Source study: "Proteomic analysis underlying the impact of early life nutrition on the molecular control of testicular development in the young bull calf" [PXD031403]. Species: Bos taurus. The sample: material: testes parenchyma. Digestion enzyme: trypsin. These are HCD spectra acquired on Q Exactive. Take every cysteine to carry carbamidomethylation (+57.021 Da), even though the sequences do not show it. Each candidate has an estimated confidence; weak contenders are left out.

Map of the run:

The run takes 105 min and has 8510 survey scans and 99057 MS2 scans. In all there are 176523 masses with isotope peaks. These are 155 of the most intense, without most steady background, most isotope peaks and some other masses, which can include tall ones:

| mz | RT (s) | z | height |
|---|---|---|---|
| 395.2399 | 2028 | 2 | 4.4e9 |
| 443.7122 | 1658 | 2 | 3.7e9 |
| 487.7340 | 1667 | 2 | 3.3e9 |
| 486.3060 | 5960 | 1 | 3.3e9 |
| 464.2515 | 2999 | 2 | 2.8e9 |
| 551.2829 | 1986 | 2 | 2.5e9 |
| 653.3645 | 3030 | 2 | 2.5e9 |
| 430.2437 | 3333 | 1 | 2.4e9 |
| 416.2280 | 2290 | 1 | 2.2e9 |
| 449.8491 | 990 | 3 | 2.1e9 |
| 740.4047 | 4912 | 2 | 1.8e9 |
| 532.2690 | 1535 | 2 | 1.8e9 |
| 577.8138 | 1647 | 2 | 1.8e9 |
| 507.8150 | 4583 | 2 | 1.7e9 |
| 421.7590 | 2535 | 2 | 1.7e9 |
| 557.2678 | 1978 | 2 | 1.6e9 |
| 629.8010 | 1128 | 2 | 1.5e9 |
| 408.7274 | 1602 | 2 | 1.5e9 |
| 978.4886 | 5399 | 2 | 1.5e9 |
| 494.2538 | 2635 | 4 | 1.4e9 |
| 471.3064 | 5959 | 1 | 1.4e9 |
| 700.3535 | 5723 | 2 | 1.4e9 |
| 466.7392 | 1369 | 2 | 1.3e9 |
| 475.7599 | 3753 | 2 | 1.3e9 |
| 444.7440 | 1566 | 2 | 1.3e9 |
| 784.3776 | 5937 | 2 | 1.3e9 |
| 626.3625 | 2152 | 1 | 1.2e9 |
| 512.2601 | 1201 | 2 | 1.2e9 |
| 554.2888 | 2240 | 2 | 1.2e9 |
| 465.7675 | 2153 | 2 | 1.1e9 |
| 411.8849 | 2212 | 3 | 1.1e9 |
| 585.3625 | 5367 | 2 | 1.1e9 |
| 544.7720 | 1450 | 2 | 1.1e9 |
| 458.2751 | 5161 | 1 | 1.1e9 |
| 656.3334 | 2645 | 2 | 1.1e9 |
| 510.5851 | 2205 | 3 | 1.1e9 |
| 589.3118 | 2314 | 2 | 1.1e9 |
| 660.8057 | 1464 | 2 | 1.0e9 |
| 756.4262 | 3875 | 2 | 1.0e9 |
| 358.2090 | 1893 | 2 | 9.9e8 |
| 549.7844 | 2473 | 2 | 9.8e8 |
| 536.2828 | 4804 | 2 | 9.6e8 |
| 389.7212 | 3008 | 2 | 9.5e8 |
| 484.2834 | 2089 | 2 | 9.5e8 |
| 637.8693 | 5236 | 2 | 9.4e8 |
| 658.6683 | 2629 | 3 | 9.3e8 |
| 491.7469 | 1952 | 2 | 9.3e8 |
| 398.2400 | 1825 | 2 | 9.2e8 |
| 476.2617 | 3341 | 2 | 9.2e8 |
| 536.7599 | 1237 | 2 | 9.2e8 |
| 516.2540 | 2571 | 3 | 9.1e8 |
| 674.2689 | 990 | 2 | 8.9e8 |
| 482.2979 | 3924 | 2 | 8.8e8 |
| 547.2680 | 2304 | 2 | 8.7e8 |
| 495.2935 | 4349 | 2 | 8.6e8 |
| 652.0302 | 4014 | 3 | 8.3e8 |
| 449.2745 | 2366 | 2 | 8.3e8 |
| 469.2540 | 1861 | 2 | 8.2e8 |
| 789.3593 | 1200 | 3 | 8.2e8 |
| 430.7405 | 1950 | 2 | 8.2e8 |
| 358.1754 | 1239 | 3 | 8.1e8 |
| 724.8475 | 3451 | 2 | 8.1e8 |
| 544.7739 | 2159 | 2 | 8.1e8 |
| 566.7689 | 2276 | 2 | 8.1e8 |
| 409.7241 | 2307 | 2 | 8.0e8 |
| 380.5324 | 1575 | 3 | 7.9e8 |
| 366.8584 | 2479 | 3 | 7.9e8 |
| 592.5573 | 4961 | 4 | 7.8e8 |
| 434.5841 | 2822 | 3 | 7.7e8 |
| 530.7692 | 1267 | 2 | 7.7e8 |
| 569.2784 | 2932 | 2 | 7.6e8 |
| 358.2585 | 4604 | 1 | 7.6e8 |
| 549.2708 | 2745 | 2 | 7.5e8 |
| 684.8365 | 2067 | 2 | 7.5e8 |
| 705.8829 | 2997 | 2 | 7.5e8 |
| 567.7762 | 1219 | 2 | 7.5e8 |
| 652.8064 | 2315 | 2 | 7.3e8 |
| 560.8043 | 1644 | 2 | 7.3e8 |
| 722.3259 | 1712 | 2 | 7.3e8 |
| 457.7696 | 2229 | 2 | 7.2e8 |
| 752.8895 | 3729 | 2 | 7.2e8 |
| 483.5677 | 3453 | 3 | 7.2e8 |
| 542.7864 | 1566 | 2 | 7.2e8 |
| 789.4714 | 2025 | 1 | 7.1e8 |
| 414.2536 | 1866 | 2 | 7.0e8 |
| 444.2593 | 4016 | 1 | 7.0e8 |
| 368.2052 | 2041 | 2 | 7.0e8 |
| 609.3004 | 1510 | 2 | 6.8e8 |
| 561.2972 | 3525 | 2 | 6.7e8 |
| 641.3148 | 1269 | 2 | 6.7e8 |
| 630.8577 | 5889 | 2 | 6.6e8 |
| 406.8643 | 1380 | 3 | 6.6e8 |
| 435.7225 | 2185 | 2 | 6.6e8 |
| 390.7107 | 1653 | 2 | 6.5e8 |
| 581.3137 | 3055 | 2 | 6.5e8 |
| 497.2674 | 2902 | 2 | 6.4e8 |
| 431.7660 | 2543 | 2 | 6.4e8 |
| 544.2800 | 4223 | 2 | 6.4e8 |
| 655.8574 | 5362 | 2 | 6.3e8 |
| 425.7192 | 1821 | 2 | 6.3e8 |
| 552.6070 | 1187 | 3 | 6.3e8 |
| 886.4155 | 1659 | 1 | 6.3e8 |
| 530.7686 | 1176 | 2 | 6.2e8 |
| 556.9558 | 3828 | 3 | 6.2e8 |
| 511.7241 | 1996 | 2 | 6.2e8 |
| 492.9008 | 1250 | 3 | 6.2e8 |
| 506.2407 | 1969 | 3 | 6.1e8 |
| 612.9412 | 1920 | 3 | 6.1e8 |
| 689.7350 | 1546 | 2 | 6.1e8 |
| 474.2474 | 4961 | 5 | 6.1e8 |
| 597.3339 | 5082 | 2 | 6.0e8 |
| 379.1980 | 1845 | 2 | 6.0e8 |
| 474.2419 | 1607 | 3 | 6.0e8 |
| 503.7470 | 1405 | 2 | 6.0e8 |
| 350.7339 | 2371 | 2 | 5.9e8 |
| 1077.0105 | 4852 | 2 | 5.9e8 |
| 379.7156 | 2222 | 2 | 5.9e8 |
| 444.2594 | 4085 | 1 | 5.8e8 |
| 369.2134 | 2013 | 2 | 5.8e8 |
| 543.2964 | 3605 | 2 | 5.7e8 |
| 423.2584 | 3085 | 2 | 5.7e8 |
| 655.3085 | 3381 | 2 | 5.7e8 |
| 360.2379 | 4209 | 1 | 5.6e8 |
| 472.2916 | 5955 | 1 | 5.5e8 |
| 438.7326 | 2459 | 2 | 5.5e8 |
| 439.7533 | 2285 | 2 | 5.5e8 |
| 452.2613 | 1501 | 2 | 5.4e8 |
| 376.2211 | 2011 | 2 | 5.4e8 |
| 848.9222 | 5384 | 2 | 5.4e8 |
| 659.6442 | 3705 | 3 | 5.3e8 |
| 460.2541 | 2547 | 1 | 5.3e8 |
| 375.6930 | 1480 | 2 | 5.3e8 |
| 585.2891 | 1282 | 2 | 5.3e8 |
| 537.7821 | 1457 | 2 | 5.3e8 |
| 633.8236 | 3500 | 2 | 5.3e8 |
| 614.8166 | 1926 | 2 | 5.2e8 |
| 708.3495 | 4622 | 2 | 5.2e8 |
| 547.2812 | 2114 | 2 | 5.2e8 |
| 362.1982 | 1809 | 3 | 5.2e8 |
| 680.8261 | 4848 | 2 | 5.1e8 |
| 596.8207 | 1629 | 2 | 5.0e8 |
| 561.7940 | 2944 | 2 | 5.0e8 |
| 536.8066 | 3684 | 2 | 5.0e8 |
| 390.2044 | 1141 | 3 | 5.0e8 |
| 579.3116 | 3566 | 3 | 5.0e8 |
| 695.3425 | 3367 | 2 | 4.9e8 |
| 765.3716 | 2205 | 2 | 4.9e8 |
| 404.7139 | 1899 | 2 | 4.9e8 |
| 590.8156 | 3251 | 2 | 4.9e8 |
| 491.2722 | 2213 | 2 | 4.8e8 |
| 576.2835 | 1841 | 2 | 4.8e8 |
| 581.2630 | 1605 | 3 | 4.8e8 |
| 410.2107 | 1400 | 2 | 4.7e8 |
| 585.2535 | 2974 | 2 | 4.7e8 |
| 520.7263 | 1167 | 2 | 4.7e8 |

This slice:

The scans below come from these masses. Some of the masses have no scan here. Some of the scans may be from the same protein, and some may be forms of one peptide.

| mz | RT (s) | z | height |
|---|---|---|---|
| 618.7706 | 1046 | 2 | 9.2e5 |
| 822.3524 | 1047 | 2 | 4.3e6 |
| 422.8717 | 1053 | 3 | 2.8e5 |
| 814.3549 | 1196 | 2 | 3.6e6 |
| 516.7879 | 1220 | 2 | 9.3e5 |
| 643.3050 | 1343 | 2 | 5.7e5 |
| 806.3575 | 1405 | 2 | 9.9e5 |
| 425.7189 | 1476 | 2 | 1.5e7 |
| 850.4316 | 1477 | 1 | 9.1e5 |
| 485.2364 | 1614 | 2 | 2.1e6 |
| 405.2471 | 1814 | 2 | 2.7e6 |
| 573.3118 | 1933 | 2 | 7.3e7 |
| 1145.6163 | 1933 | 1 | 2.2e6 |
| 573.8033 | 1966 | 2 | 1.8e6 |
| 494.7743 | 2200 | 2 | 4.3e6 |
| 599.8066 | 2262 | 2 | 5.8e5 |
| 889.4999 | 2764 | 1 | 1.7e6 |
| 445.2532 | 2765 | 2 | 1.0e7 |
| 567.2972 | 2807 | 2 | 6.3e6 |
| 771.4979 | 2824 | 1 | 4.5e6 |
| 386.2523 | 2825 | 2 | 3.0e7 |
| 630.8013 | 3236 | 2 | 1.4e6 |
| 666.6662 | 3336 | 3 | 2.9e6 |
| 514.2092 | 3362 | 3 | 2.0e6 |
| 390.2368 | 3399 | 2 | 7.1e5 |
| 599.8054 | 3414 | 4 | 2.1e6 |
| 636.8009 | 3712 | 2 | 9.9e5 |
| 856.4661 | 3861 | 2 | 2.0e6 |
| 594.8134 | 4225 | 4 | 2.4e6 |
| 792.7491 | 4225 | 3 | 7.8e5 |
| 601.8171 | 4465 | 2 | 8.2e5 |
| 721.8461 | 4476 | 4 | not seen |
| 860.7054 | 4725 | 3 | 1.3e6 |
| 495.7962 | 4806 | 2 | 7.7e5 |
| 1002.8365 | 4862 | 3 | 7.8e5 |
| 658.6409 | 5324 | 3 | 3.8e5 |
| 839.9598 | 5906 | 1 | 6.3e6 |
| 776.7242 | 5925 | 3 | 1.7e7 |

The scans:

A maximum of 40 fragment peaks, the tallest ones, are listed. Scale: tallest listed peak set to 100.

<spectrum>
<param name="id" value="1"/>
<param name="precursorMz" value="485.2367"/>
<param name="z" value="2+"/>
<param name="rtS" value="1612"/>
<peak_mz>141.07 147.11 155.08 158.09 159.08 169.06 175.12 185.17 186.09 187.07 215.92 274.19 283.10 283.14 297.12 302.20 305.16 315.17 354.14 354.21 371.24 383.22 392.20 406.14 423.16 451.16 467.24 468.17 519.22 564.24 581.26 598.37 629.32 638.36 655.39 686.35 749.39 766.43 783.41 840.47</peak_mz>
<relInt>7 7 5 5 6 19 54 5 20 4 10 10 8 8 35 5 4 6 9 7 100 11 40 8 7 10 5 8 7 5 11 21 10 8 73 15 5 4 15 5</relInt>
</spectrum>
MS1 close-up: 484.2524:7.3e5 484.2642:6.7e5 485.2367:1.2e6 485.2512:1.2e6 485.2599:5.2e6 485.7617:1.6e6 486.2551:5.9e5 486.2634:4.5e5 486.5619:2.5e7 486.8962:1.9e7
Labelled peaks:
- 175.12: y1+
- 629.32: y5+
- 315.17: y5++
- 686.35: y6+
- 392.20: y7++
- 187.07: b2+
- 158.09: y1-NH3+
- 169.06: b2-H2O+
- 159.08: a2+
Sequence: GEPGPDEIR (confident, 99%)
Protein: Taxilin alpha (TXLNA, E1BGS4)
Looks chimeric with: EGQGNLPVR [z=2] - y2+ 274.19, y3+ 371.24, y5+ 598.37, y6+ 655.39, y8+ 840.47

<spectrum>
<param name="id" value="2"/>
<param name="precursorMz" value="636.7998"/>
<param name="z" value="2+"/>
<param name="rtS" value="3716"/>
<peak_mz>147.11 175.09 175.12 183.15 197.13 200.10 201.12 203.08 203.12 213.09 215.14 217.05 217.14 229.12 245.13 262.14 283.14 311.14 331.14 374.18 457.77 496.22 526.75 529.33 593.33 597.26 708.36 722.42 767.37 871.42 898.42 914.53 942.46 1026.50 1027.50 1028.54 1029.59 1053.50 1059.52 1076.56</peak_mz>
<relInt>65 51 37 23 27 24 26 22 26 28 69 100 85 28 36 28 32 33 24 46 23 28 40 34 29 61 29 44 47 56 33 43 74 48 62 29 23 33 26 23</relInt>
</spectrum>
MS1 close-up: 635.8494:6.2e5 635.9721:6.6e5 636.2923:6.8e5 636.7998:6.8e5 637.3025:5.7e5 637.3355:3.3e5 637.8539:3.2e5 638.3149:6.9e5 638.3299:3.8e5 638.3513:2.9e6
Labelled peaks:
- 147.11: y1+
- 262.14: y2+
- 593.33: y5+
- 708.36: y6+
- 871.42: y7+
- 942.46: y8+
- 203.08: b2+
- 331.14: b3+
- 526.75: y9-H2O++
- 175.09: a2+
Sequence: MAQAYDFALDK (confident, 99%)
Protein: Cleavage stimulation factor subunit 3 (CSTF3, A5PJR5)

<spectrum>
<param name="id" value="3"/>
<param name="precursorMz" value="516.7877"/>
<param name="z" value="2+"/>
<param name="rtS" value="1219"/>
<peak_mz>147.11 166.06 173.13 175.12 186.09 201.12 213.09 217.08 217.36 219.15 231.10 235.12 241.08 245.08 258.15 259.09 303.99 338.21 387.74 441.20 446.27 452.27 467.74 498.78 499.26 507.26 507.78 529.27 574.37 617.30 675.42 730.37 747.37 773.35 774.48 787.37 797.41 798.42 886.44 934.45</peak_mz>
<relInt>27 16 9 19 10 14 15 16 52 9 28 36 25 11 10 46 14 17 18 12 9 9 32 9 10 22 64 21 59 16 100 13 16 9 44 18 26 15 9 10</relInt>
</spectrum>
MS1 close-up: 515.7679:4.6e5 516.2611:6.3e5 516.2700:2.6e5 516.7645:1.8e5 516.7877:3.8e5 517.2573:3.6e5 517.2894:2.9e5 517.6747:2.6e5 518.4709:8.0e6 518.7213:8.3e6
Labelled peaks:
- 147.11: y1+
- 574.37: y5+
- 675.42: y6+
- 338.21: y6++
- 774.48: y7+
- 387.74: y7++
- 452.27: y8++
- 259.09: b2+
- 730.37: b7+
- 241.08: b2-H2O+
- 441.20: b4-H2O+
- 231.10: a2+
- 507.78: p-H2O++
- 173.13: VT-CO internal
- 201.12: VT internal
- 258.15: VTG internal
Sequence: EEVTGTLRK (confident, 99%)
Protein: Talin 1 (TLN1, A0AAA9RW41)

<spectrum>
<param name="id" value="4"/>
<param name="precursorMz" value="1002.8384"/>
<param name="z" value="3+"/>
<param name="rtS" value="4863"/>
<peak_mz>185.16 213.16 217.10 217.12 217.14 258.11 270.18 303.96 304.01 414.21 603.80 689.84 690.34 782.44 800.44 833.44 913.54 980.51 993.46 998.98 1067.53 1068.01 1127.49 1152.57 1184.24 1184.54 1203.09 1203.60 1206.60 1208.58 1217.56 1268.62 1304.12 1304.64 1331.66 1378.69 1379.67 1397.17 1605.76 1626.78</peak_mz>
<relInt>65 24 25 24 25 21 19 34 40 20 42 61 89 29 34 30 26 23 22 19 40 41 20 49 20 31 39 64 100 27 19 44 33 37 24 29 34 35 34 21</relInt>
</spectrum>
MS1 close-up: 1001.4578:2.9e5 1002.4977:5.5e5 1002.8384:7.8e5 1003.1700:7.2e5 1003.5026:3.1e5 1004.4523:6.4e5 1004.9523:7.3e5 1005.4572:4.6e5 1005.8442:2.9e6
Labelled peaks:
- 833.44: y9+
- 980.51: y10+
- 1206.60: y12+
- 603.80: y12++
- 1605.76: y16+
- 1067.53: y21++
- 1152.57: y23++
- 1203.09: y24++
- 1268.62: y25++
- 1304.12: y26++
- 1397.17: y28++
- 213.16: b2+
- 270.18: b3+
- 217.12: y2-NH3+
- 1184.54: b12-NH3+
- 185.16: a2+
- 258.11: GEA internal
- 1203.60: y24++ iso1
Sequence: VLGEAMTGISQNAKN[+0.9840]GNLPEFGEAVATASK with an M+1 precursor (leaning, 70%) / VLGEAMTGISQNAKNGN[+0.9840]LPEFGEAVATASK with an M+1 precursor (doubtful, 15%) / something else (doubtful, 15%)
Protein: Talin 1 (TLN1, A0AAA9RW41)

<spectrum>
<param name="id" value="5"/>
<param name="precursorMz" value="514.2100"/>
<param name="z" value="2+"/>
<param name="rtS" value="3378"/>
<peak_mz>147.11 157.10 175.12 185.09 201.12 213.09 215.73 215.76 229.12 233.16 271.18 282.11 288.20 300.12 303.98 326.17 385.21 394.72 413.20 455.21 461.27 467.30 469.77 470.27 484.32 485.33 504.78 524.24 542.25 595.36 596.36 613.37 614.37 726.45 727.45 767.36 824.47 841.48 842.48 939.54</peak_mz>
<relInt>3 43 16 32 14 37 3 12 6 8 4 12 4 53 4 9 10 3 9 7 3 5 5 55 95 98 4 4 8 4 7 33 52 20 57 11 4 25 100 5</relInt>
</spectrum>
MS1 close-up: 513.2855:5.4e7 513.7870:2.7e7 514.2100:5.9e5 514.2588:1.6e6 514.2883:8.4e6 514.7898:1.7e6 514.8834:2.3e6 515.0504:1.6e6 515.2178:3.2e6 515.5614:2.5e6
Labelled peaks: no assignments
Sequence: no reliable match
Seems to contain ions of: SPDLEPVLR [z=2] - y1+ 175.12, b2+ 185.09, y2+ 288.20, b3+ 300.12, b4+ 413.20, y4+ 484.32, b5+ 542.25, y5+ 613.37, y6+ 726.45, y7+ 841.48

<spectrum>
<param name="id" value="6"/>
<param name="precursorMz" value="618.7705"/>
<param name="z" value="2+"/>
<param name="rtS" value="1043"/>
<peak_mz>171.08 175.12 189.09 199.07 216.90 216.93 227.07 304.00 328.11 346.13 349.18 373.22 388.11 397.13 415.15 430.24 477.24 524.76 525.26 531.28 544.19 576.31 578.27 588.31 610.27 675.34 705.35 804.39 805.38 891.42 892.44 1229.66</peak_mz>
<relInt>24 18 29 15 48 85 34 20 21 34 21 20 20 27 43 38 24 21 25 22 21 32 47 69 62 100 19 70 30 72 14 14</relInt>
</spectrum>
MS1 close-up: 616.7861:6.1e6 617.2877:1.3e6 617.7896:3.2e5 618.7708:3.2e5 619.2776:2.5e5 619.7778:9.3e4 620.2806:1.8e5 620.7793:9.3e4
Labelled peaks:
- 175.12: y1+
- 373.22: y3+
- 430.24: y4+
- 531.28: y5+
- 588.31: y6+
- 675.34: y7+
- 804.39: y8+
- 891.42: y9+
- 346.13: b3+
- 227.07: b2-H2O+
- 328.11: b3-H2O+
- 415.15: b4-H2O+
- 544.19: b5-H2O+
- 171.08: TS-H2O internal
- 189.09: TS internal
Sequence: [+42.0106]-SDTSESGTGPTR (confident, 99%)
Protein: MAGE family member D2 (MAGED2, Q17QL4)
Looks chimeric with: QEM[+15.9949]QEVQSSR [z=2] - y3+ 349.18, y4+ 477.24, y5+ 576.31, y6+ 705.35

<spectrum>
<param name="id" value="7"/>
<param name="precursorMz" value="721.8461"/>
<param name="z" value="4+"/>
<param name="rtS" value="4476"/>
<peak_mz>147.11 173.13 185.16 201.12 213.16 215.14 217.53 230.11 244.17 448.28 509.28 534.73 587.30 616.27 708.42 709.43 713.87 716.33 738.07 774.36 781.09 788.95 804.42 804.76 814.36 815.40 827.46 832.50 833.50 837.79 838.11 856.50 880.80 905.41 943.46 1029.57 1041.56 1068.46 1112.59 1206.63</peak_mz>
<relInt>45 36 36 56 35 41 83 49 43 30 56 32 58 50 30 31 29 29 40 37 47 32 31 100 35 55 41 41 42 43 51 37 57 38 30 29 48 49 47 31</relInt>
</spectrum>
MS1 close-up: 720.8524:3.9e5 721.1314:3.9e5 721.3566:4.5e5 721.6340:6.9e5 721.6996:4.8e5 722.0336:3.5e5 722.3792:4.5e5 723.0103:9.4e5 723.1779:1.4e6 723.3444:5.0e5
Labelled peaks:
- 587.30: y4+
- 716.33: y5+
- 815.40: y6+
- 943.46: y7+
- 616.27: b5+
- 814.36: b14++
- 905.41: b16-H2O++
Sequence: SHDYLPQEREGEEGLSLQVEPEWR with an M+1 precursor (fairly confident, 90%)
Protein: Putative helicase MOV-10 (MOV10, Q0V8H6)

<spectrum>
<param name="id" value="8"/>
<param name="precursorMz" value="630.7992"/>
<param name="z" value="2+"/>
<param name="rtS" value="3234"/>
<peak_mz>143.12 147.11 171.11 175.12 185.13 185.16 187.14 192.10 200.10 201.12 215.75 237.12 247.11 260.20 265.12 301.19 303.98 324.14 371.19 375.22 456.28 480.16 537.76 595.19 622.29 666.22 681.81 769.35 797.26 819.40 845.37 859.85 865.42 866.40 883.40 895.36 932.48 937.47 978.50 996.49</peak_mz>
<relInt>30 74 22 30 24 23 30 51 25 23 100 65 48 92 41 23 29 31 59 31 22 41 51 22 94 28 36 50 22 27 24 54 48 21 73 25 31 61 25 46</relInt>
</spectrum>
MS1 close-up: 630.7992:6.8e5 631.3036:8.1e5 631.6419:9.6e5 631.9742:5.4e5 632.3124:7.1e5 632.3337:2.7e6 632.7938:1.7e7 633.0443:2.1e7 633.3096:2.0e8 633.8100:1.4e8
Labelled peaks:
- 147.11: y1+
- 622.29: y5+
- 769.35: y6+
- 883.40: y7+
- 996.49: y8+
- 265.12: b2+
- 819.40: y7-CH4SO+
- 247.11: b2-H2O+
- 237.12: a2+
Sequence: YTLNFEM[+15.9949]AQK (confident, 99%)
Protein: Versican core protein (VCAN, P81282)

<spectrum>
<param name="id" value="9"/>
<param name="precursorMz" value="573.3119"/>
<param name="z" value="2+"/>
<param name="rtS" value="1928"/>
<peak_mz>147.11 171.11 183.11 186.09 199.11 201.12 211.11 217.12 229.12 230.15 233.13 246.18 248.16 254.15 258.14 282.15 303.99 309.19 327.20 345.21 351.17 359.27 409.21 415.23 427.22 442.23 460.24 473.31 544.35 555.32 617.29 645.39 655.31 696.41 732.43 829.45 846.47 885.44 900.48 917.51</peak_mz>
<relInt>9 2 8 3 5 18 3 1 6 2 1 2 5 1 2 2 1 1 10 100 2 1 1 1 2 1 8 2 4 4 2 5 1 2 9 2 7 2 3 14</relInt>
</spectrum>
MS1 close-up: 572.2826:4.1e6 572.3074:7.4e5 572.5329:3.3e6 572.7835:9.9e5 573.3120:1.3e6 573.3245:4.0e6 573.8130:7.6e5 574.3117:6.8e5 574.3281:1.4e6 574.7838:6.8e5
Labelled peaks:
- 147.11: y1+
- 246.18: y2+
- 359.27: y3+
- 473.31: y4+
- 544.35: y5+
- 645.39: y6+
- 732.43: y7+
- 846.47: y8+
- 917.51: y9+
- 229.12: b2+
- 829.45: y8-NH3+
- 415.23: y8-NH3++
- 900.48: y9-NH3+
- 211.11: b2-H2O+
- 282.15: b3-H2O+
- 201.12: a2+
- 327.20: NLV internal
Sequence: EVANSTANLVK (confident, 99%)
Protein: Talin 1 (TLN1, A0AAA9RW41)

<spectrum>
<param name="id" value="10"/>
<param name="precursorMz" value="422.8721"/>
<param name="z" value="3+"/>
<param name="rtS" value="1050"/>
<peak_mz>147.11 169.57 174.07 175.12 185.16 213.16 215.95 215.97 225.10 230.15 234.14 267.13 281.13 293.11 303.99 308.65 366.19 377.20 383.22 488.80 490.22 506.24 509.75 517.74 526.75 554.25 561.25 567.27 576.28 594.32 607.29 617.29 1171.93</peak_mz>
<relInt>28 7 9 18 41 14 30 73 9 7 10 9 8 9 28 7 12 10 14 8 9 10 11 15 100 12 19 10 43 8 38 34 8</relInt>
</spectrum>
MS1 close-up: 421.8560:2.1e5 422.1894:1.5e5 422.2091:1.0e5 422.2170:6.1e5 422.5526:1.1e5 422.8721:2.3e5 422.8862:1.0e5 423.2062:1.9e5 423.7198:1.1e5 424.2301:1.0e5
Labelled peaks:
- 175.12: y1+
- 377.20: y3+
- 506.24: y4+
- 607.29: y5+
- 225.10: b2+
- 490.22: b4+
- 561.25: b5+
- 281.13: b5++
Sequence: SHHQAVTEAMR (confident, 99%)
Protein: Myosin IG (MYO1G, A0A3Q1LLG5)

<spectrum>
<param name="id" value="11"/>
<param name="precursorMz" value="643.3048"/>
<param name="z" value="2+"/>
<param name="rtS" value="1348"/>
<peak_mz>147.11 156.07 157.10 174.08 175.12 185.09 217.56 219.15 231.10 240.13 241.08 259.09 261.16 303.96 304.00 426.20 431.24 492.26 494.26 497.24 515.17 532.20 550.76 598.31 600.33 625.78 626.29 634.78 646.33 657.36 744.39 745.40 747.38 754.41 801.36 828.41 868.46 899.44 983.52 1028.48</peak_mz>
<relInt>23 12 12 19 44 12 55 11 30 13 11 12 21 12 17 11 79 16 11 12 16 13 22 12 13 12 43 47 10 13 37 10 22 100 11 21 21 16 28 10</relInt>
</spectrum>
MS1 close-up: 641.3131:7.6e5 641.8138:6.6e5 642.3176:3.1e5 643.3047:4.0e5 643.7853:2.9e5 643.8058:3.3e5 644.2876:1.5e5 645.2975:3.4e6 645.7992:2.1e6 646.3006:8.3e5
Labelled peaks:
- 147.11: y1+
- 261.16: y2+
- 600.33: y5+
- 657.36: y6+
- 754.41: y7+
- 868.46: y8+
- 532.20: b5+
- 515.17: b5-NH3+
- 494.26: PGPEI internal
Sequence: SDTNNPGPEINK (confident, 99%)
Protein: Probable helicase with zinc finger domain (HELZ, F1MKC7)

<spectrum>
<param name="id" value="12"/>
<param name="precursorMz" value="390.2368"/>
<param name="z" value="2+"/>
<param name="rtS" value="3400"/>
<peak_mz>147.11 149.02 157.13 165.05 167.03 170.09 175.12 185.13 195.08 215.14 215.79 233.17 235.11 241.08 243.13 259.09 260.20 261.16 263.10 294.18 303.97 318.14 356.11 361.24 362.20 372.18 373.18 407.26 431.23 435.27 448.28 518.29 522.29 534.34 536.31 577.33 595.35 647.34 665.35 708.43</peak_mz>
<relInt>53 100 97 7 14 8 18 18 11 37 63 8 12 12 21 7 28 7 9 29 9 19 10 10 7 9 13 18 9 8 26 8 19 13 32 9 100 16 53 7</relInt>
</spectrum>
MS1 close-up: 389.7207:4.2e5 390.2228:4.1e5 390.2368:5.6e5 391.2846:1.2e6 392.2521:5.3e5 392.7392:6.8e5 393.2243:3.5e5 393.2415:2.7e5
Labelled peaks:
- 147.11: y1+
- 260.20: y2+
- 361.24: y3+
- 448.28: y4+
- 595.35: y5+
- 708.43: y6+
- 185.13: b2+
- 577.33: y5-H2O+
- 157.13: a2+
Sequence: ALFSTLK (confident, 99%)
Protein: Armadillo repeat containing X-linked 1 (ARMCX1, Q17QN5)

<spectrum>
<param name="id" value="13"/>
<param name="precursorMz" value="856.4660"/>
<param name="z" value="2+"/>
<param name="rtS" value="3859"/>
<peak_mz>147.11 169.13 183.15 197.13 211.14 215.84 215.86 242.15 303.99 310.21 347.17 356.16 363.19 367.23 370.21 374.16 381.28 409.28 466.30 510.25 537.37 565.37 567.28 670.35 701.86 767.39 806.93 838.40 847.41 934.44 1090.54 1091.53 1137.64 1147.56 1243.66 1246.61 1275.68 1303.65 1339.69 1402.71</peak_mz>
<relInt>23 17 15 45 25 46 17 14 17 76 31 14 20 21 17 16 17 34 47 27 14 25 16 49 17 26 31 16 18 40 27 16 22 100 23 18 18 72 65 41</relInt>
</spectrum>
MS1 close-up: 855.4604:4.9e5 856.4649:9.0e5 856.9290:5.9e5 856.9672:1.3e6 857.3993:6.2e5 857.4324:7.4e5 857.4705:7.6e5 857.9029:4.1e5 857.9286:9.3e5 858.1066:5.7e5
Labelled peaks:
- 147.11: y1+
- 847.41: y8+
- 934.44: y9+
- 1090.54: y11+
- 1147.56: y12+
- 1246.61: y13+
- 1303.65: y14+
- 1402.71: y15+
- 701.86: y15++
- 806.93: y17++
- 197.13: b2+
- 310.21: b3+
- 409.28: b4+
- 466.30: b5+
- 565.37: b6+
- 1137.64: b13+
- 169.13: a2+
- 381.28: a4+
- 183.15: PI-CO internal
- 211.14: PI internal
- 367.23: PIVG internal
Sequence: VPIVGVGGVSSGQDALEK (confident, 99%)
Protein: Dihydroorotate dehydrogenase (quinone), mitochondrial (DHODH, Q5E9W3)
Looks chimeric with: STGGAPTFNITVTM[+15.9949]TAK [z=2] - b5+ 374.16, y5+ 567.28, y7+ 767.39, y12+ 1339.69

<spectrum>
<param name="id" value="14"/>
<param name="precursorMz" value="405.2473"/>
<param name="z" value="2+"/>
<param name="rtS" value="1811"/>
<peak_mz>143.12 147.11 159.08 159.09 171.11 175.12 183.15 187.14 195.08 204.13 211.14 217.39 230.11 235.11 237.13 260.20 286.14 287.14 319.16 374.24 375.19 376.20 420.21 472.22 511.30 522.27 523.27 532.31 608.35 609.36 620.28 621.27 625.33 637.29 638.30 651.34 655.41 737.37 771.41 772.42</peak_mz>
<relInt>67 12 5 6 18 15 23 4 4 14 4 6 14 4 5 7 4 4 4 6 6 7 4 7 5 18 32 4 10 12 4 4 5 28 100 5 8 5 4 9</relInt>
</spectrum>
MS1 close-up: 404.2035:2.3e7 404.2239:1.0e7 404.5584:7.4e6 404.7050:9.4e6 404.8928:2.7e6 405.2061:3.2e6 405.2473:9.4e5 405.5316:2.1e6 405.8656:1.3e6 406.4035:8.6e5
Labelled peaks:
- 147.11: y1+
- 655.41: y7+
Sequence: GPPVVGGVK (fairly confident, 90%)
Protein: Dihydroorotate dehydrogenase (quinone), mitochondrial (DHODH, Q5E9W3)

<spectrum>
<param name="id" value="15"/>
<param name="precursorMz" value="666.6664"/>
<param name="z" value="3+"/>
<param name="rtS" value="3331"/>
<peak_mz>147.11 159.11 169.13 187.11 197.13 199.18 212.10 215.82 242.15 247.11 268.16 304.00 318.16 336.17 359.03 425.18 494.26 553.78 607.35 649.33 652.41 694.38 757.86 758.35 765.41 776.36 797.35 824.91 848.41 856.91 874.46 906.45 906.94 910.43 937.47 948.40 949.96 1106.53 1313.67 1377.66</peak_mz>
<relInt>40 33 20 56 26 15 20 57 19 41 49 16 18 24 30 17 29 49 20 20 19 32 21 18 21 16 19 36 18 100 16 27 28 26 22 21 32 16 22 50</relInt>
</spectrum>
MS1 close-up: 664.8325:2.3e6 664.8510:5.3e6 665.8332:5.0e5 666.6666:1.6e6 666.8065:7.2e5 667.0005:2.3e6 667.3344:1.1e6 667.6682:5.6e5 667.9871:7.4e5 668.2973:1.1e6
Labelled peaks:
- 147.11: y1+
- 494.26: y4+
- 607.35: y5+
- 694.38: y6+
- 765.41: y7+
- 937.47: y9+
- 1377.66: y13+
- 757.86: y14++
- 856.91: y16++
- 906.45: y17++
- 949.96: y18++
- 187.11: b2+
- 824.91: y16-CH4SO++
- 268.16: b3-H2O+
- 159.11: a2+
- 169.13: VP-CO internal
- 197.13: VP internal
- 318.16: PTH-H2O internal
- 336.17: PTH internal
Sequence: VSVPTHPEDVGDASLTM[+15.9949]VK (confident, 99%)
Protein: Versican core protein (VCAN, P81282)

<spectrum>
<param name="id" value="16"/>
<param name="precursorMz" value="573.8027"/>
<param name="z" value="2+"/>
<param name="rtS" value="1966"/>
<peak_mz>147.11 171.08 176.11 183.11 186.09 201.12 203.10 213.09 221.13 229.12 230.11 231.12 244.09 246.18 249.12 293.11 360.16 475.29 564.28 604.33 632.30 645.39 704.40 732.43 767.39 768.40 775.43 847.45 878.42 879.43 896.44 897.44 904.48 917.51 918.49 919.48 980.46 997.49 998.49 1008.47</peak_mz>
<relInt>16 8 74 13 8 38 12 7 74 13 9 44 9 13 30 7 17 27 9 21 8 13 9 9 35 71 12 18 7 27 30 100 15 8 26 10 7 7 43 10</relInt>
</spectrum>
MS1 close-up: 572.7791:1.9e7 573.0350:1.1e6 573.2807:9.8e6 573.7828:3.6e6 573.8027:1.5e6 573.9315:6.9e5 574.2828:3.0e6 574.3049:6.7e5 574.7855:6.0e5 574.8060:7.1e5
Against scan 9, the neutral mass is about 0.98 Da heavier. The peaks in common include scan 9's b2+, y1+, y2+, y6+ and y7+. Moved by the same mass: scan 9's y8+ to 847.45, y9+ to 918.49.
Labelled peaks:
- 147.11: y1+
- 246.18: y2+
- 645.39: y6+
- 732.43: y7+
- 847.45: y8+
- 918.49: y9+
- 229.12: b2+
- 201.12: a2+
Sequence: EVAN[+0.9840]STANLVK (fairly confident, 90%)
Protein: Talin 1 (TLN1, A0AAA9RW41)

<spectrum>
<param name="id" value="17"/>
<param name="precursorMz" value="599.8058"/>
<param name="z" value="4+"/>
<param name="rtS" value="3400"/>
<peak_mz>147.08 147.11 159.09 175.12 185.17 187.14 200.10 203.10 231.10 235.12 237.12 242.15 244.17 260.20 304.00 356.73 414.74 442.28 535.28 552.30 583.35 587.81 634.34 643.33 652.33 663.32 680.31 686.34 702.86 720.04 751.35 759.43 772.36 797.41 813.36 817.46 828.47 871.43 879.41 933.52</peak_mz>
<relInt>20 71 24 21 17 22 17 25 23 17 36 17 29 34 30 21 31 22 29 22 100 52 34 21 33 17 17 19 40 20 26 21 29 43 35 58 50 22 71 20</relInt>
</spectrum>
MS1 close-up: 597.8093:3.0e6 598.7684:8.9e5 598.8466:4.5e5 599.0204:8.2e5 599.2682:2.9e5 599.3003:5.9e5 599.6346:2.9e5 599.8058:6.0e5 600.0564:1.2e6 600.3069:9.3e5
Labelled peaks:
- 147.11: y1+
- 260.20: y2+
- 583.35: y5+
- 817.46: y7+
- 552.30: y10++
- 587.81: y11++
- 652.33: y12++
- 702.86: y13++
- 680.31: b6+
- 751.35: b7+
- 879.41: b8+
- 643.33: y12-H2O++
- 200.10: AQ internal
- 203.10: TE-CO internal
- 231.10: TE internal
- 235.12: PH internal
- 242.15: QL internal
- 159.09: immonium W
Sequence: APHWTSAQLTEASAQPHPPEIK (confident, 99%)
Protein: Microtubule-associated protein (MAP2, F1MEW3)

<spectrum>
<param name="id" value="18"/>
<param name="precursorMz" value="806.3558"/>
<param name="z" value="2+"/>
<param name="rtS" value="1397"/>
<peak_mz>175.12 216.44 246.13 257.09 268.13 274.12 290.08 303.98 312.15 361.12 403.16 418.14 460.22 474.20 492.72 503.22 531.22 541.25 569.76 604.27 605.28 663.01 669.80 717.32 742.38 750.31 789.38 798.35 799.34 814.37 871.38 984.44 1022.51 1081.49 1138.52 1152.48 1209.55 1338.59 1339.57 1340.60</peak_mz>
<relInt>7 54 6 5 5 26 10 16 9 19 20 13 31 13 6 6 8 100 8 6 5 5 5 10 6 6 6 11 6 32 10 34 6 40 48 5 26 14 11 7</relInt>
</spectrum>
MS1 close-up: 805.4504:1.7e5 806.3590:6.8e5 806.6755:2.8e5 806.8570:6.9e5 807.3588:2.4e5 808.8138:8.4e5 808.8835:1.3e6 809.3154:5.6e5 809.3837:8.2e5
Labelled peaks:
- 175.12: y1+
- 460.22: y4+
- 604.27: y6+
- 717.32: y7+
- 814.37: y8+
- 871.38: y9+
- 984.44: y10+
- 492.72: y10++
- 1081.49: y11+
- 541.25: y11++
- 1138.52: y12+
- 569.76: y12++
- 1209.55: y13+
- 605.28: y13++
- 1338.59: y14+
- 669.80: y14++
- 274.12: b2+
- 403.16: b3+
- 474.20: b4+
- 531.22: b5+
- 798.35: b8+
- 1152.48: b12+
- 246.13: a2+
- 503.22: a5+
- 268.13: GPP[+15.9949] internal
- 290.08: CE internal
- 361.12: CEA internal
- 418.14: CEAG internal
Sequence: ICEAGPP[+15.9949]GPP[+15.9949]GSP[+15.9949]GDR (leaning, 75%) / something else (doubtful, 25%)
Protein: Collagen type IV alpha 5 chain (COL4A5, A0A3Q1M0M2), if the peptide is right

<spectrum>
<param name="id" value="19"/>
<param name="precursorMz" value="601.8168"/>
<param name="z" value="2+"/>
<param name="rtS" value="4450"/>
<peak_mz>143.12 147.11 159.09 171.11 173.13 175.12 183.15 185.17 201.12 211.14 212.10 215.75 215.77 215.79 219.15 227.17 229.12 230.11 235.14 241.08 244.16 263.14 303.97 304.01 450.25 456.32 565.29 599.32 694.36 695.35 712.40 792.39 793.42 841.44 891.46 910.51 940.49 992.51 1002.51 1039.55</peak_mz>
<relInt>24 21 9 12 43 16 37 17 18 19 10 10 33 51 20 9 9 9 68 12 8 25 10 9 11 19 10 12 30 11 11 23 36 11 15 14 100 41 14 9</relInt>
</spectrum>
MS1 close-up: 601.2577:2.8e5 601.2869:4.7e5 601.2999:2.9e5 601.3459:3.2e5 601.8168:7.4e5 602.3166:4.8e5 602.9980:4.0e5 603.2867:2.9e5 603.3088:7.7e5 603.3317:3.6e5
Labelled peaks:
- 175.12: y1+
- 694.36: y5+
- 793.42: y6+
- 940.49: y7+
- 1039.55: y8+
- 263.14: b2+
- 235.14: a2+
Sequence: YVFVENLYR (confident, 99%)
Protein: Thymidine kinase 2, mitochondrial (TK2, A0A3Q1N233)

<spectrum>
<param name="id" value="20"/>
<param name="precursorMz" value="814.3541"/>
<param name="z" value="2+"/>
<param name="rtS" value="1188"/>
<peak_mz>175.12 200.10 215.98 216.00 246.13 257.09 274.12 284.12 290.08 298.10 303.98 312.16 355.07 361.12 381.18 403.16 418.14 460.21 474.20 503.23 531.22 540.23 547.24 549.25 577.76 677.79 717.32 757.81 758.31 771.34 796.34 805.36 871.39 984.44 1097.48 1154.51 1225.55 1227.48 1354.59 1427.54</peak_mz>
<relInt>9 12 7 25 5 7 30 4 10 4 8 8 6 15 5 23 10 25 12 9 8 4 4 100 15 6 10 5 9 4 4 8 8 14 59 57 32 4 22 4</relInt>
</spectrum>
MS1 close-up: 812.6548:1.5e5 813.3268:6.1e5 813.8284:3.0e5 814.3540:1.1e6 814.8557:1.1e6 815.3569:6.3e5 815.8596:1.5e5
Labelled peaks:
- 175.12: y1+
- 460.21: y4+
- 547.24: y5+
- 717.32: y7+
- 871.39: y9+
- 984.44: y10+
- 1097.48: y11+
- 549.25: y11++
- 1154.51: y12+
- 577.76: y12++
- 1225.55: y13+
- 1354.59: y14+
- 677.79: y14++
- 757.81: y15++
- 274.12: b2+
- 403.16: b3+
- 474.20: b4+
- 531.22: b5+
- 796.34: b8-H2O+
- 246.13: a2+
- 503.23: a5+
- 284.12: GP[+15.9949]P[+15.9949] internal
- 290.08: CE internal
- 361.12: CEA internal
- 381.18: P[+15.9949]P[+15.9949]GP internal
- 418.14: CEAG internal
- 758.31: y15++ iso1
Sequence: ICEAGP[+15.9949]P[+15.9949]GPP[+15.9949]GSP[+15.9949]GDR (leaning, 75%) / something else (doubtful, 25%)
Protein: Collagen type IV alpha 5 chain (COL4A5, A0A3Q1M0M2), if the peptide is right

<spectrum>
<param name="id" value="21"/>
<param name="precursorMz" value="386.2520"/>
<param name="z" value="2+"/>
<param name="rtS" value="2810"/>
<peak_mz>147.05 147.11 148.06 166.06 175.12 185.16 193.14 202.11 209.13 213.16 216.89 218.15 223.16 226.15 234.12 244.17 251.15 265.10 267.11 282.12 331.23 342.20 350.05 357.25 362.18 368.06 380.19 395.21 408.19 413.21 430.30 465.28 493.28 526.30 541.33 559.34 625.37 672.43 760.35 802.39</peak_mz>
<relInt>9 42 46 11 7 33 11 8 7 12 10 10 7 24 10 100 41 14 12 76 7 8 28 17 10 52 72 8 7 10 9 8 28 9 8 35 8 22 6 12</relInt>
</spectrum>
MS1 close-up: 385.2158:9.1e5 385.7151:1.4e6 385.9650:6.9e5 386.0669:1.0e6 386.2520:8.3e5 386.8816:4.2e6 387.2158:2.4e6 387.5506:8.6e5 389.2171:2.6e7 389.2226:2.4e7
Labelled peaks:
- 147.11: y1+
- 218.15: y2+
- 331.23: y3+
- 430.30: y4+
- 559.34: y5+
- 672.43: y6+
- 213.16: b2+
- 342.20: b3+
- 541.33: y5-H2O+
- 185.16: a2+
Sequence: VLEVLAK (fairly confident, 95%)
Protein: MAGE domain-containing protein (LOC789863, A0A3Q1MHK1)

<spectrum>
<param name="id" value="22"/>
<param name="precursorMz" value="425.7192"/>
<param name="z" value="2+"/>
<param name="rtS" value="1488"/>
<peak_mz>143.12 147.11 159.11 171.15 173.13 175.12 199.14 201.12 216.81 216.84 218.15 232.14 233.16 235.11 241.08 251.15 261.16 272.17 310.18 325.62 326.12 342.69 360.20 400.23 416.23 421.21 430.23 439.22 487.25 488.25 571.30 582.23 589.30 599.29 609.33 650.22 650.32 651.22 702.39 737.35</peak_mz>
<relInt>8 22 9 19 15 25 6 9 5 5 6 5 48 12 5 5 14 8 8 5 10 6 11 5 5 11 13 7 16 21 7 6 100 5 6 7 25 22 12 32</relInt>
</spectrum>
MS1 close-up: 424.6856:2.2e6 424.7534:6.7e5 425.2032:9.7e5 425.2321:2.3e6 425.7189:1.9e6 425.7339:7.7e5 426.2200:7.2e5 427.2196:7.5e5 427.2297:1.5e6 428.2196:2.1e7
Labelled peaks:
- 147.11: y1+
- 430.23: y4+
- 487.25: y5+
- 737.35: y7+
- 201.12: b2+
- 421.21: b4+
- 173.13: a2+
Sequence: LSYGPGEK (confident, 98%)
Protein: Alpha-aminoadipic semialdehyde synthase, mitochondrial (AASS, A8E657)

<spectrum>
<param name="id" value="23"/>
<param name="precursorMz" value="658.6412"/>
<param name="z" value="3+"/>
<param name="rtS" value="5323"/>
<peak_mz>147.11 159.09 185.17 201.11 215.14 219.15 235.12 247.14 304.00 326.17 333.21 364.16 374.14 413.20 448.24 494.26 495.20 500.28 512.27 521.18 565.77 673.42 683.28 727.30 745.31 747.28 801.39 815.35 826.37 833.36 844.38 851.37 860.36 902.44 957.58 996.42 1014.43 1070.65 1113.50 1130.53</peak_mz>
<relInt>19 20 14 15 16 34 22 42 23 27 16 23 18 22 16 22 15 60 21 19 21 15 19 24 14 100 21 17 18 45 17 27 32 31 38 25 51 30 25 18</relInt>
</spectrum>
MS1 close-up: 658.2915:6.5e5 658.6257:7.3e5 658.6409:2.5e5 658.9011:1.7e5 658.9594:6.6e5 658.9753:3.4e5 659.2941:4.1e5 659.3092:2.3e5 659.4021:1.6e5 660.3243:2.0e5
Labelled peaks:
- 500.28: y4+
- 801.39: y6+
- 902.44: y7+
- 1130.53: y9+
- 565.77: y9++
- 745.31: b6+
- 844.38: b7+
- 1113.50: y9-NH3+
- 727.30: b6-H2O+
- 364.16: b6-H2O++
- 826.37: b7-H2O+
- 326.17: DPI internal
- 159.09: immonium W
Sequence: HYDLESVPMTWDPIDR (fairly confident, 90%)
Protein: Putative helicase MOV-10 (MOV10, Q0V8H6)
Looks chimeric with: HPWDDISYVLPEHMSM[+15.9949] [z=3] - b2+ 235.12, y4+ 521.18, b7+ 851.37, y7+ 860.36, b8+ 1014.43

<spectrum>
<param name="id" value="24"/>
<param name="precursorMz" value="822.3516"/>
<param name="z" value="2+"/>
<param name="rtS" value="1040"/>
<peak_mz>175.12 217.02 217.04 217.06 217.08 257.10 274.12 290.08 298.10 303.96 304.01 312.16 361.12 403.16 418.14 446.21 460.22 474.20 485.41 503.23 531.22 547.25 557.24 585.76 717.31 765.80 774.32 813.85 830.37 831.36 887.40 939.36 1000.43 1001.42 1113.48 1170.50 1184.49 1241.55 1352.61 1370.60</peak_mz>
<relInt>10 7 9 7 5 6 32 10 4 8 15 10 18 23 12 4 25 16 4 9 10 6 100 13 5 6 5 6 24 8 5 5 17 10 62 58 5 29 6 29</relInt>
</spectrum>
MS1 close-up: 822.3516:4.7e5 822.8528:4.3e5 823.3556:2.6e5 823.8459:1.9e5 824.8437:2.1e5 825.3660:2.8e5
Labelled peaks:
- 175.12: y1+
- 460.22: y4+
- 547.25: y5+
- 717.31: y7+
- 830.37: y8+
- 1000.43: y10+
- 1113.48: y11+
- 557.24: y11++
- 1170.50: y12+
- 585.76: y12++
- 1241.55: y13+
- 765.80: y15++
- 274.12: b2+
- 403.16: b3+
- 474.20: b4+
- 531.22: b5+
- 1184.49: b12+
- 503.23: a5+
- 290.08: CE internal
- 361.12: CEA internal
- 418.14: CEAG internal
Sequence: ICEAGP[+15.9949]P[+15.9949]GP[+15.9949]P[+15.9949]GSP[+15.9949]GDR (leaning, 75%) / something else (doubtful, 25%)
Protein: Collagen type IV alpha 5 chain (COL4A5, A0A3Q1M0M2), if the peptide is right

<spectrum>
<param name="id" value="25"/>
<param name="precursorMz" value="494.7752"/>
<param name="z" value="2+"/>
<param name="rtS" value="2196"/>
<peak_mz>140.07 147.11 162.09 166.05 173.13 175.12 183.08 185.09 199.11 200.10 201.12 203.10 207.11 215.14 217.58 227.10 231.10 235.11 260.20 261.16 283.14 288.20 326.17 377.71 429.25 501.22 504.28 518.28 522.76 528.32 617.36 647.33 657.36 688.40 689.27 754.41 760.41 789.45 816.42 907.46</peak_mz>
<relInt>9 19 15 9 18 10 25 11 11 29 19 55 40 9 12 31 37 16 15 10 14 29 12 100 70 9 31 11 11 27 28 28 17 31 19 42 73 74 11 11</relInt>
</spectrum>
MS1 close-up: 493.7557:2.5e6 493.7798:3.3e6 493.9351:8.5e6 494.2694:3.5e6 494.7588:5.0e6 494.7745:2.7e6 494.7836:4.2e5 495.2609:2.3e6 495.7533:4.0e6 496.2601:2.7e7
Labelled peaks:
- 175.12: y1+
- 288.20: y2+
- 504.28: y4+
- 617.36: y5+
- 688.40: y6+
- 789.45: y7+
- 200.10: b2+
- 183.08: b2-NH3+
- 283.14: b3-H2O+
Sequence: AQTAISELR (confident, 99%)
Protein: Hsp90 co-chaperone Cdc37-like 1 (CDC37L1, A6H754)

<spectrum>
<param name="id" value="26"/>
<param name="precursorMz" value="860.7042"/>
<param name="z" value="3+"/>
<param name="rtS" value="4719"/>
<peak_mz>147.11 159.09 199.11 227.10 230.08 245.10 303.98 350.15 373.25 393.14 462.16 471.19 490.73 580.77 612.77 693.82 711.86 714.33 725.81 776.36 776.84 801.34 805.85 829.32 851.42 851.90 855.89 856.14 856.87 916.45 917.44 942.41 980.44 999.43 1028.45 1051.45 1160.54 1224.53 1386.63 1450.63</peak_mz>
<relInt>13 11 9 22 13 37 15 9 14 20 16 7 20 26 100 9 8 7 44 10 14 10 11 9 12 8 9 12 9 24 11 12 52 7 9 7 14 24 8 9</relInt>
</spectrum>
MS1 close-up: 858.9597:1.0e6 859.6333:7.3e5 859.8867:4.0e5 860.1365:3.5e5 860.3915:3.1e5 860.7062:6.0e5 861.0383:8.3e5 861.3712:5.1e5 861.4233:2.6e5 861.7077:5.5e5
Labelled peaks:
- 147.11: y1+
- 373.25: y3+
- 980.44: y8+
- 490.73: y8++
- 1224.53: y10+
- 612.77: y10++
- 1450.63: y12+
- 725.81: y12++
- 776.36: y13++
- 230.08: b2+
- 393.14: b3+
- 829.32: b6+
- 942.41: b7+
- 1160.54: y10-CH4SO+
- 580.77: y10-CH4SO++
- 1386.63: y12-CH4SO+
- 693.82: y12-CH4SO++
- 462.16: b4-H2O+
- 199.11: TP internal
- 227.10: PE internal
- 245.10: PM[+15.9949] internal
- 350.15: YW internal
- 471.19: PEPM[+15.9949] internal
- 159.09: immonium W
Sequence: NDYSYWLSTPEPM[+15.9949]PM[+15.9949]SM[+15.9949]EP[+15.9949]LK (tentative, 40%) / NDYSYWLSTPEP[+15.9949]MPM[+15.9949]SM[+15.9949]EP[+15.9949]LK (doubtful, 15%) / NDYSYWLSTPEPM[+15.9949]P[+15.9949]MSM[+15.9949]EP[+15.9949]LK (doubtful, 10%) / NDYSYWLSTPEPM[+15.9949]P[+15.9949]M[+15.9949]SMEP[+15.9949]LK (doubtful, 5%) / something else (doubtful, 30%)
The peaks do not settle the modification site.
Protein: Collagen type IV alpha 5 chain (COL4A5, A0A3Q1M0M2), if the peptide is right

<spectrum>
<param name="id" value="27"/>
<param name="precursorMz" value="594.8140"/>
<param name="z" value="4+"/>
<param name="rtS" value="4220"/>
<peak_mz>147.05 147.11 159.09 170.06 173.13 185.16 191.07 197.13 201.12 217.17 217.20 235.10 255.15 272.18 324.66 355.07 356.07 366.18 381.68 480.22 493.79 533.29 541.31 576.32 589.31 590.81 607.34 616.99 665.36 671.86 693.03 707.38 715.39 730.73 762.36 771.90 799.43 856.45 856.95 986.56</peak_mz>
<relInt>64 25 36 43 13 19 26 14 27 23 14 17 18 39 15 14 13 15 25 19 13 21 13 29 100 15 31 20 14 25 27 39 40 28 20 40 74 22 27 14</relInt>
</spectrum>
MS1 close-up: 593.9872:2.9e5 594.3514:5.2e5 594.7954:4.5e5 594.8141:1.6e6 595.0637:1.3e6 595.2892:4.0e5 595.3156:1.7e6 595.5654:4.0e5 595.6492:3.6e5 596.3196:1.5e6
Labelled peaks:
- 147.11: y1+
- 986.56: y9+
- 493.79: y9++
- 715.39: y13++
- 799.43: y15++
- 533.29: y15+++
- 856.45: y16++
- 616.99: y17+++
- 693.03: y19+++
- 730.73: y20+++
- 762.36: b6-NH3+
- 381.68: b6-NH3++
- 771.90: b14-H2O++
- 272.18: a2+
- 197.13: VP internal
- 366.18: DIH internal
- 480.22: DIHN internal
- 159.09: immonium W
- 856.95: y16++ iso1
Sequence: WIDIHNPATNEVIGRVPESTK (fairly confident, 90%)
Protein: Methylmalonate-semialdehyde/malonate-semialdehyde dehydrogenase [acylating], mitochondrial (ALDH6A1, Q07536)

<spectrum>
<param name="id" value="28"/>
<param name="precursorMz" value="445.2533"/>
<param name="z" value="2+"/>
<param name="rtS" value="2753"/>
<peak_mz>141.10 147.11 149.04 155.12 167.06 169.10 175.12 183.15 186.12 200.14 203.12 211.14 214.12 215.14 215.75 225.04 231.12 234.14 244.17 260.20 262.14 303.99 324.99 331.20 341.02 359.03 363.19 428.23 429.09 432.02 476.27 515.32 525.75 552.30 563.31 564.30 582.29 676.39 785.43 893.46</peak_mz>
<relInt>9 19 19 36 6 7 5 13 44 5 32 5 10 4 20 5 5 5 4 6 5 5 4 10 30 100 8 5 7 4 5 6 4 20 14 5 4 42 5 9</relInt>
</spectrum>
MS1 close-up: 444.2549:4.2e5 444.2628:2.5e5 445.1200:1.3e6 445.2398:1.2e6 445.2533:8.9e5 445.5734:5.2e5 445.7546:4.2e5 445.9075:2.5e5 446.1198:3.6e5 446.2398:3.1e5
Labelled peaks:
- 147.11: y1+
- 262.14: y2+
- 363.19: y3+
- 476.27: y4+
- 563.31: y5+
- 676.39: y6+
- 214.12: b2+
- 186.12: a2+
Sequence: NVLSLTDK (confident, 99%)
Protein: Integrin beta-1 (ITGB1, P53712)

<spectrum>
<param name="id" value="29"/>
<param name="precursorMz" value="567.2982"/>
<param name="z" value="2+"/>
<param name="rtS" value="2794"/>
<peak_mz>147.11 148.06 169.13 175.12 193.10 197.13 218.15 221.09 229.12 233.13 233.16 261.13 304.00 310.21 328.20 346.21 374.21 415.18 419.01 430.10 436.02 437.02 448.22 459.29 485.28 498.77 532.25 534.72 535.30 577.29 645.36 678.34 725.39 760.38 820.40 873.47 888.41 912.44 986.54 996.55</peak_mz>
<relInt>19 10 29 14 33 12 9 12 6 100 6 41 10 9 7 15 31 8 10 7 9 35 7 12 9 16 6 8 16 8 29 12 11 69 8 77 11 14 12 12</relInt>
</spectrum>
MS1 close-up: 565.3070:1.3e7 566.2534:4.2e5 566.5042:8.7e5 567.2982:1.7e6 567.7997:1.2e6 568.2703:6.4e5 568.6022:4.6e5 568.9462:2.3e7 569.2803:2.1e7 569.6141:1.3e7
Labelled peaks:
- 147.11: y1+
- 218.15: y2+
- 346.21: y3+
- 459.29: y4+
- 645.36: y6+
- 760.38: y7+
- 873.47: y8+
- 986.54: y9+
- 261.13: b2+
- 374.21: b3+
- 328.20: y3-H2O+
- 197.13: b2-CH4SO+
- 310.21: b3-CH4SO+
- 233.13: a2+
- 535.30: p-CH4SO++
- 229.12: LD internal
- 415.18: LDGE internal
Sequence: M[+15.9949]LLDGEIQAK (confident, 99%)
Protein: Alpha-aminoadipic semialdehyde synthase, mitochondrial (AASS, A8E657)

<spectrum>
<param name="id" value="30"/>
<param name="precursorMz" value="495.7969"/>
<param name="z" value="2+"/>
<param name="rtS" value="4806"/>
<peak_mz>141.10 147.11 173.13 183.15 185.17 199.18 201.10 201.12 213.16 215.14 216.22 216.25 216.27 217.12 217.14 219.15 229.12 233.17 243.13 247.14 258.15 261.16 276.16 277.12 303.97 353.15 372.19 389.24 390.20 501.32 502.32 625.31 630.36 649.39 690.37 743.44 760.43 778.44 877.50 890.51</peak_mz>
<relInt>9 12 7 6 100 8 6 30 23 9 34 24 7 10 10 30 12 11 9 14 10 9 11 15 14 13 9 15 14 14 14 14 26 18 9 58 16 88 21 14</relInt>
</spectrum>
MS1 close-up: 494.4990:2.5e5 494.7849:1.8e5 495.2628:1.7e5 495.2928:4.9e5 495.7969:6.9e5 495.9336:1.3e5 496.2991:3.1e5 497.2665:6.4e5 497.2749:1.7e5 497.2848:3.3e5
Labelled peaks:
- 147.11: y1+
- 276.16: y2+
- 389.24: y3+
- 502.32: y4+
- 649.39: y5+
- 778.44: y6+
- 877.50: y7+
- 213.16: b2+
- 258.15: y2-H2O+
- 760.43: y6-H2O+
- 185.17: a2+
- 201.12: VE-CO internal
- 215.14: LE-CO internal
- 229.12: VE internal
- 233.17: FL-CO internal
- 243.13: LE internal
- 261.16: FL internal
- 277.12: EF internal
- 372.19: EFL-H2O internal
- 390.20: EFL internal
Sequence: LVEFLLEK (confident, 99%)
Protein: MAGE domain-containing protein (LOC789863, A0A3Q1MHK1)
Looks chimeric with: VFLENVIR [z=2] - b2+ 247.14, y4+ 501.32, y5+ 630.36, y6+ 743.44, y7+ 890.51

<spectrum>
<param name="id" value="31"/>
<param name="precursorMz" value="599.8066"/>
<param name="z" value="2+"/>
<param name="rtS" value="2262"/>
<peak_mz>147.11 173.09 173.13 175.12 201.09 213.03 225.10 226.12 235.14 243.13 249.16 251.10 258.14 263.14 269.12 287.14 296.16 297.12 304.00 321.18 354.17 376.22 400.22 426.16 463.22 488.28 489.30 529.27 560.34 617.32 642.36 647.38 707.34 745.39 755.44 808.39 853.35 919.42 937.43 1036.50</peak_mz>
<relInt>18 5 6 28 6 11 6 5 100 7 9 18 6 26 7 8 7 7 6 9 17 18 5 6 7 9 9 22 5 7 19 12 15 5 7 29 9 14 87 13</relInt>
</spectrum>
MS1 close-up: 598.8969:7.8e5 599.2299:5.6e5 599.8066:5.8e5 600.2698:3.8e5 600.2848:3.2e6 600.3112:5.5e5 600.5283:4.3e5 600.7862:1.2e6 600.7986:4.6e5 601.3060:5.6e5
Labelled peaks:
- 175.12: y1+
- 529.27: y5+
- 642.36: y6+
- 755.44: y7+
- 297.12: b3-H2O+
- 426.16: b4-H2O+
- 287.14: a3+
Sequence: EGQEILGPEAR (fairly confident, 90%)
Protein: Zinc finger E-box-binding homeobox 1 (ZEB1, F1N264)

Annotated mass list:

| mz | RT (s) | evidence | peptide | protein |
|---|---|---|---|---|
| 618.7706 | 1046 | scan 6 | [+42.0106]-SDTSESGTGPTR | MAGED2 |
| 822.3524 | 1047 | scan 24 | ICEAGP[+15.9949]P[+15.9949]GP[+15.9949]P[+15.9949]GSP[+15.9949]GDR (uncertain) | COL4A5, if the peptide is right |
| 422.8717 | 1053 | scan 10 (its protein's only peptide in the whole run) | SHHQAVTEAMR | MYO1G (rests on one peptide) |
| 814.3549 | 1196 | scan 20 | ICEAGP[+15.9949]P[+15.9949]GPP[+15.9949]GSP[+15.9949]GDR (uncertain) | COL4A5, if the peptide is right |
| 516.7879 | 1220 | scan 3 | EEVTGTLRK | TLN1 |
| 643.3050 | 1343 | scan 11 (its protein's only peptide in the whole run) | SDTNNPGPEINK | HELZ (rests on one peptide) |
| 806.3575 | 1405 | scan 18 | ICEAGPP[+15.9949]GPP[+15.9949]GSP[+15.9949]GDR (uncertain) | COL4A5, if the peptide is right |
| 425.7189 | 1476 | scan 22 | LSYGPGEK | AASS |
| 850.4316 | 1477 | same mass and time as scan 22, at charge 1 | LSYGPGEK | AASS |
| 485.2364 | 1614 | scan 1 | GEPGPDEIR | TXLNA |
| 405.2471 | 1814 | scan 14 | GPPVVGGVK | DHODH |
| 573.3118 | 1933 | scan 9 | EVANSTANLVK | TLN1 |
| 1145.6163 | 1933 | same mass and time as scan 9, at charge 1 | EVANSTANLVK | TLN1 |
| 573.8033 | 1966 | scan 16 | EVAN[+0.9840]STANLVK | TLN1 |
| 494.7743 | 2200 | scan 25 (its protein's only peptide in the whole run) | AQTAISELR | CDC37L1 (rests on one peptide) |
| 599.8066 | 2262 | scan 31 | EGQEILGPEAR | ZEB1 |
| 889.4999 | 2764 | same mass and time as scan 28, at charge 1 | NVLSLTDK | ITGB1 |
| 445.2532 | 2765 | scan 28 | NVLSLTDK | ITGB1 |
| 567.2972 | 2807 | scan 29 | M[+15.9949]LLDGEIQAK | AASS |
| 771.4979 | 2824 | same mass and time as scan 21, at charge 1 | VLEVLAK | MAGE domain-containing protein (A0A3Q1MHK1) |
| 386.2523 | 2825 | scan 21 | VLEVLAK | MAGE domain-containing protein (A0A3Q1MHK1) |
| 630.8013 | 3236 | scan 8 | YTLNFEM[+15.9949]AQK | VCAN |
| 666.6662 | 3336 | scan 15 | VSVPTHPEDVGDASLTM[+15.9949]VK | VCAN |
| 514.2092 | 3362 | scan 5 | no label | - |
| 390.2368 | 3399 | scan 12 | ALFSTLK | ARMCX1 |
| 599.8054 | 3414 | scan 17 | APHWTSAQLTEASAQPHPPEIK | MAP2 |
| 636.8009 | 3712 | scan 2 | MAQAYDFALDK | CSTF3 |
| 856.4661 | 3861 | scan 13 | VPIVGVGGVSSGQDALEK | DHODH |
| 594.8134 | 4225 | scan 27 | WIDIHNPATNEVIGRVPESTK | ALDH6A1 |
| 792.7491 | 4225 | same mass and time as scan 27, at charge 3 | WIDIHNPATNEVIGRVPESTK | ALDH6A1 |
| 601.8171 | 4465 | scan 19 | YVFVENLYR | TK2 |
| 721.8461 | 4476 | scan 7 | SHDYLPQEREGEEGLSLQVEPEWR with an M+1 precursor | MOV10 |
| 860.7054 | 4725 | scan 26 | NDYSYWLSTPEPM[+15.9949]PM[+15.9949]SM[+15.9949]EP[+15.9949]LK (only a guess) | COL4A5, if the peptide is right |
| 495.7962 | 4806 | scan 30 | LVEFLLEK | MAGE domain-containing protein (A0A3Q1MHK1) |
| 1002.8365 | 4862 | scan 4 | VLGEAMTGISQNAKN[+0.9840]GNLPEFGEAVATASK with an M+1 precursor (uncertain) | TLN1 |
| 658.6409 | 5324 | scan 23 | HYDLESVPMTWDPIDR | MOV10 |
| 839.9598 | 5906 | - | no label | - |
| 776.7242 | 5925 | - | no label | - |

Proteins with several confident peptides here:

- Scans 3, 4, 9 and 16: 3 peptides of Talin 1 (TLN1, A0AAA9RW41). These scans cover residues 139-147, 1419-1448 and 1548-1558 of its 2558 residues.
- Scans 7 and 23: 2 peptides of Putative helicase MOV-10 (MOV10, Q0V8H6). These scans cover residues 357-372 and 977-1000 of its 1003 residues.
- Scans 8 and 15: 2 peptides of Versican core protein (VCAN, P81282). These scans cover residues 102-120 and 162-171 of its 3381 residues.
- Scans 13 and 14: 2 peptides of Dihydroorotate dehydrogenase (quinone), mitochondrial (DHODH, Q5E9W3). These scans cover residues 327-344 and 362-370 of its 395 residues.
- Scans 21 and 30: 2 peptides of MAGE domain-containing protein (LOC789863, A0A3Q1MHK1). These scans cover residues 115-122 and 285-291 of its 343 residues.
- Scans 22 and 29: 2 peptides of Alpha-aminoadipic semialdehyde synthase, mitochondrial (AASS, A8E657). These scans cover residues 826-833 and 884-893 of its 926 residues.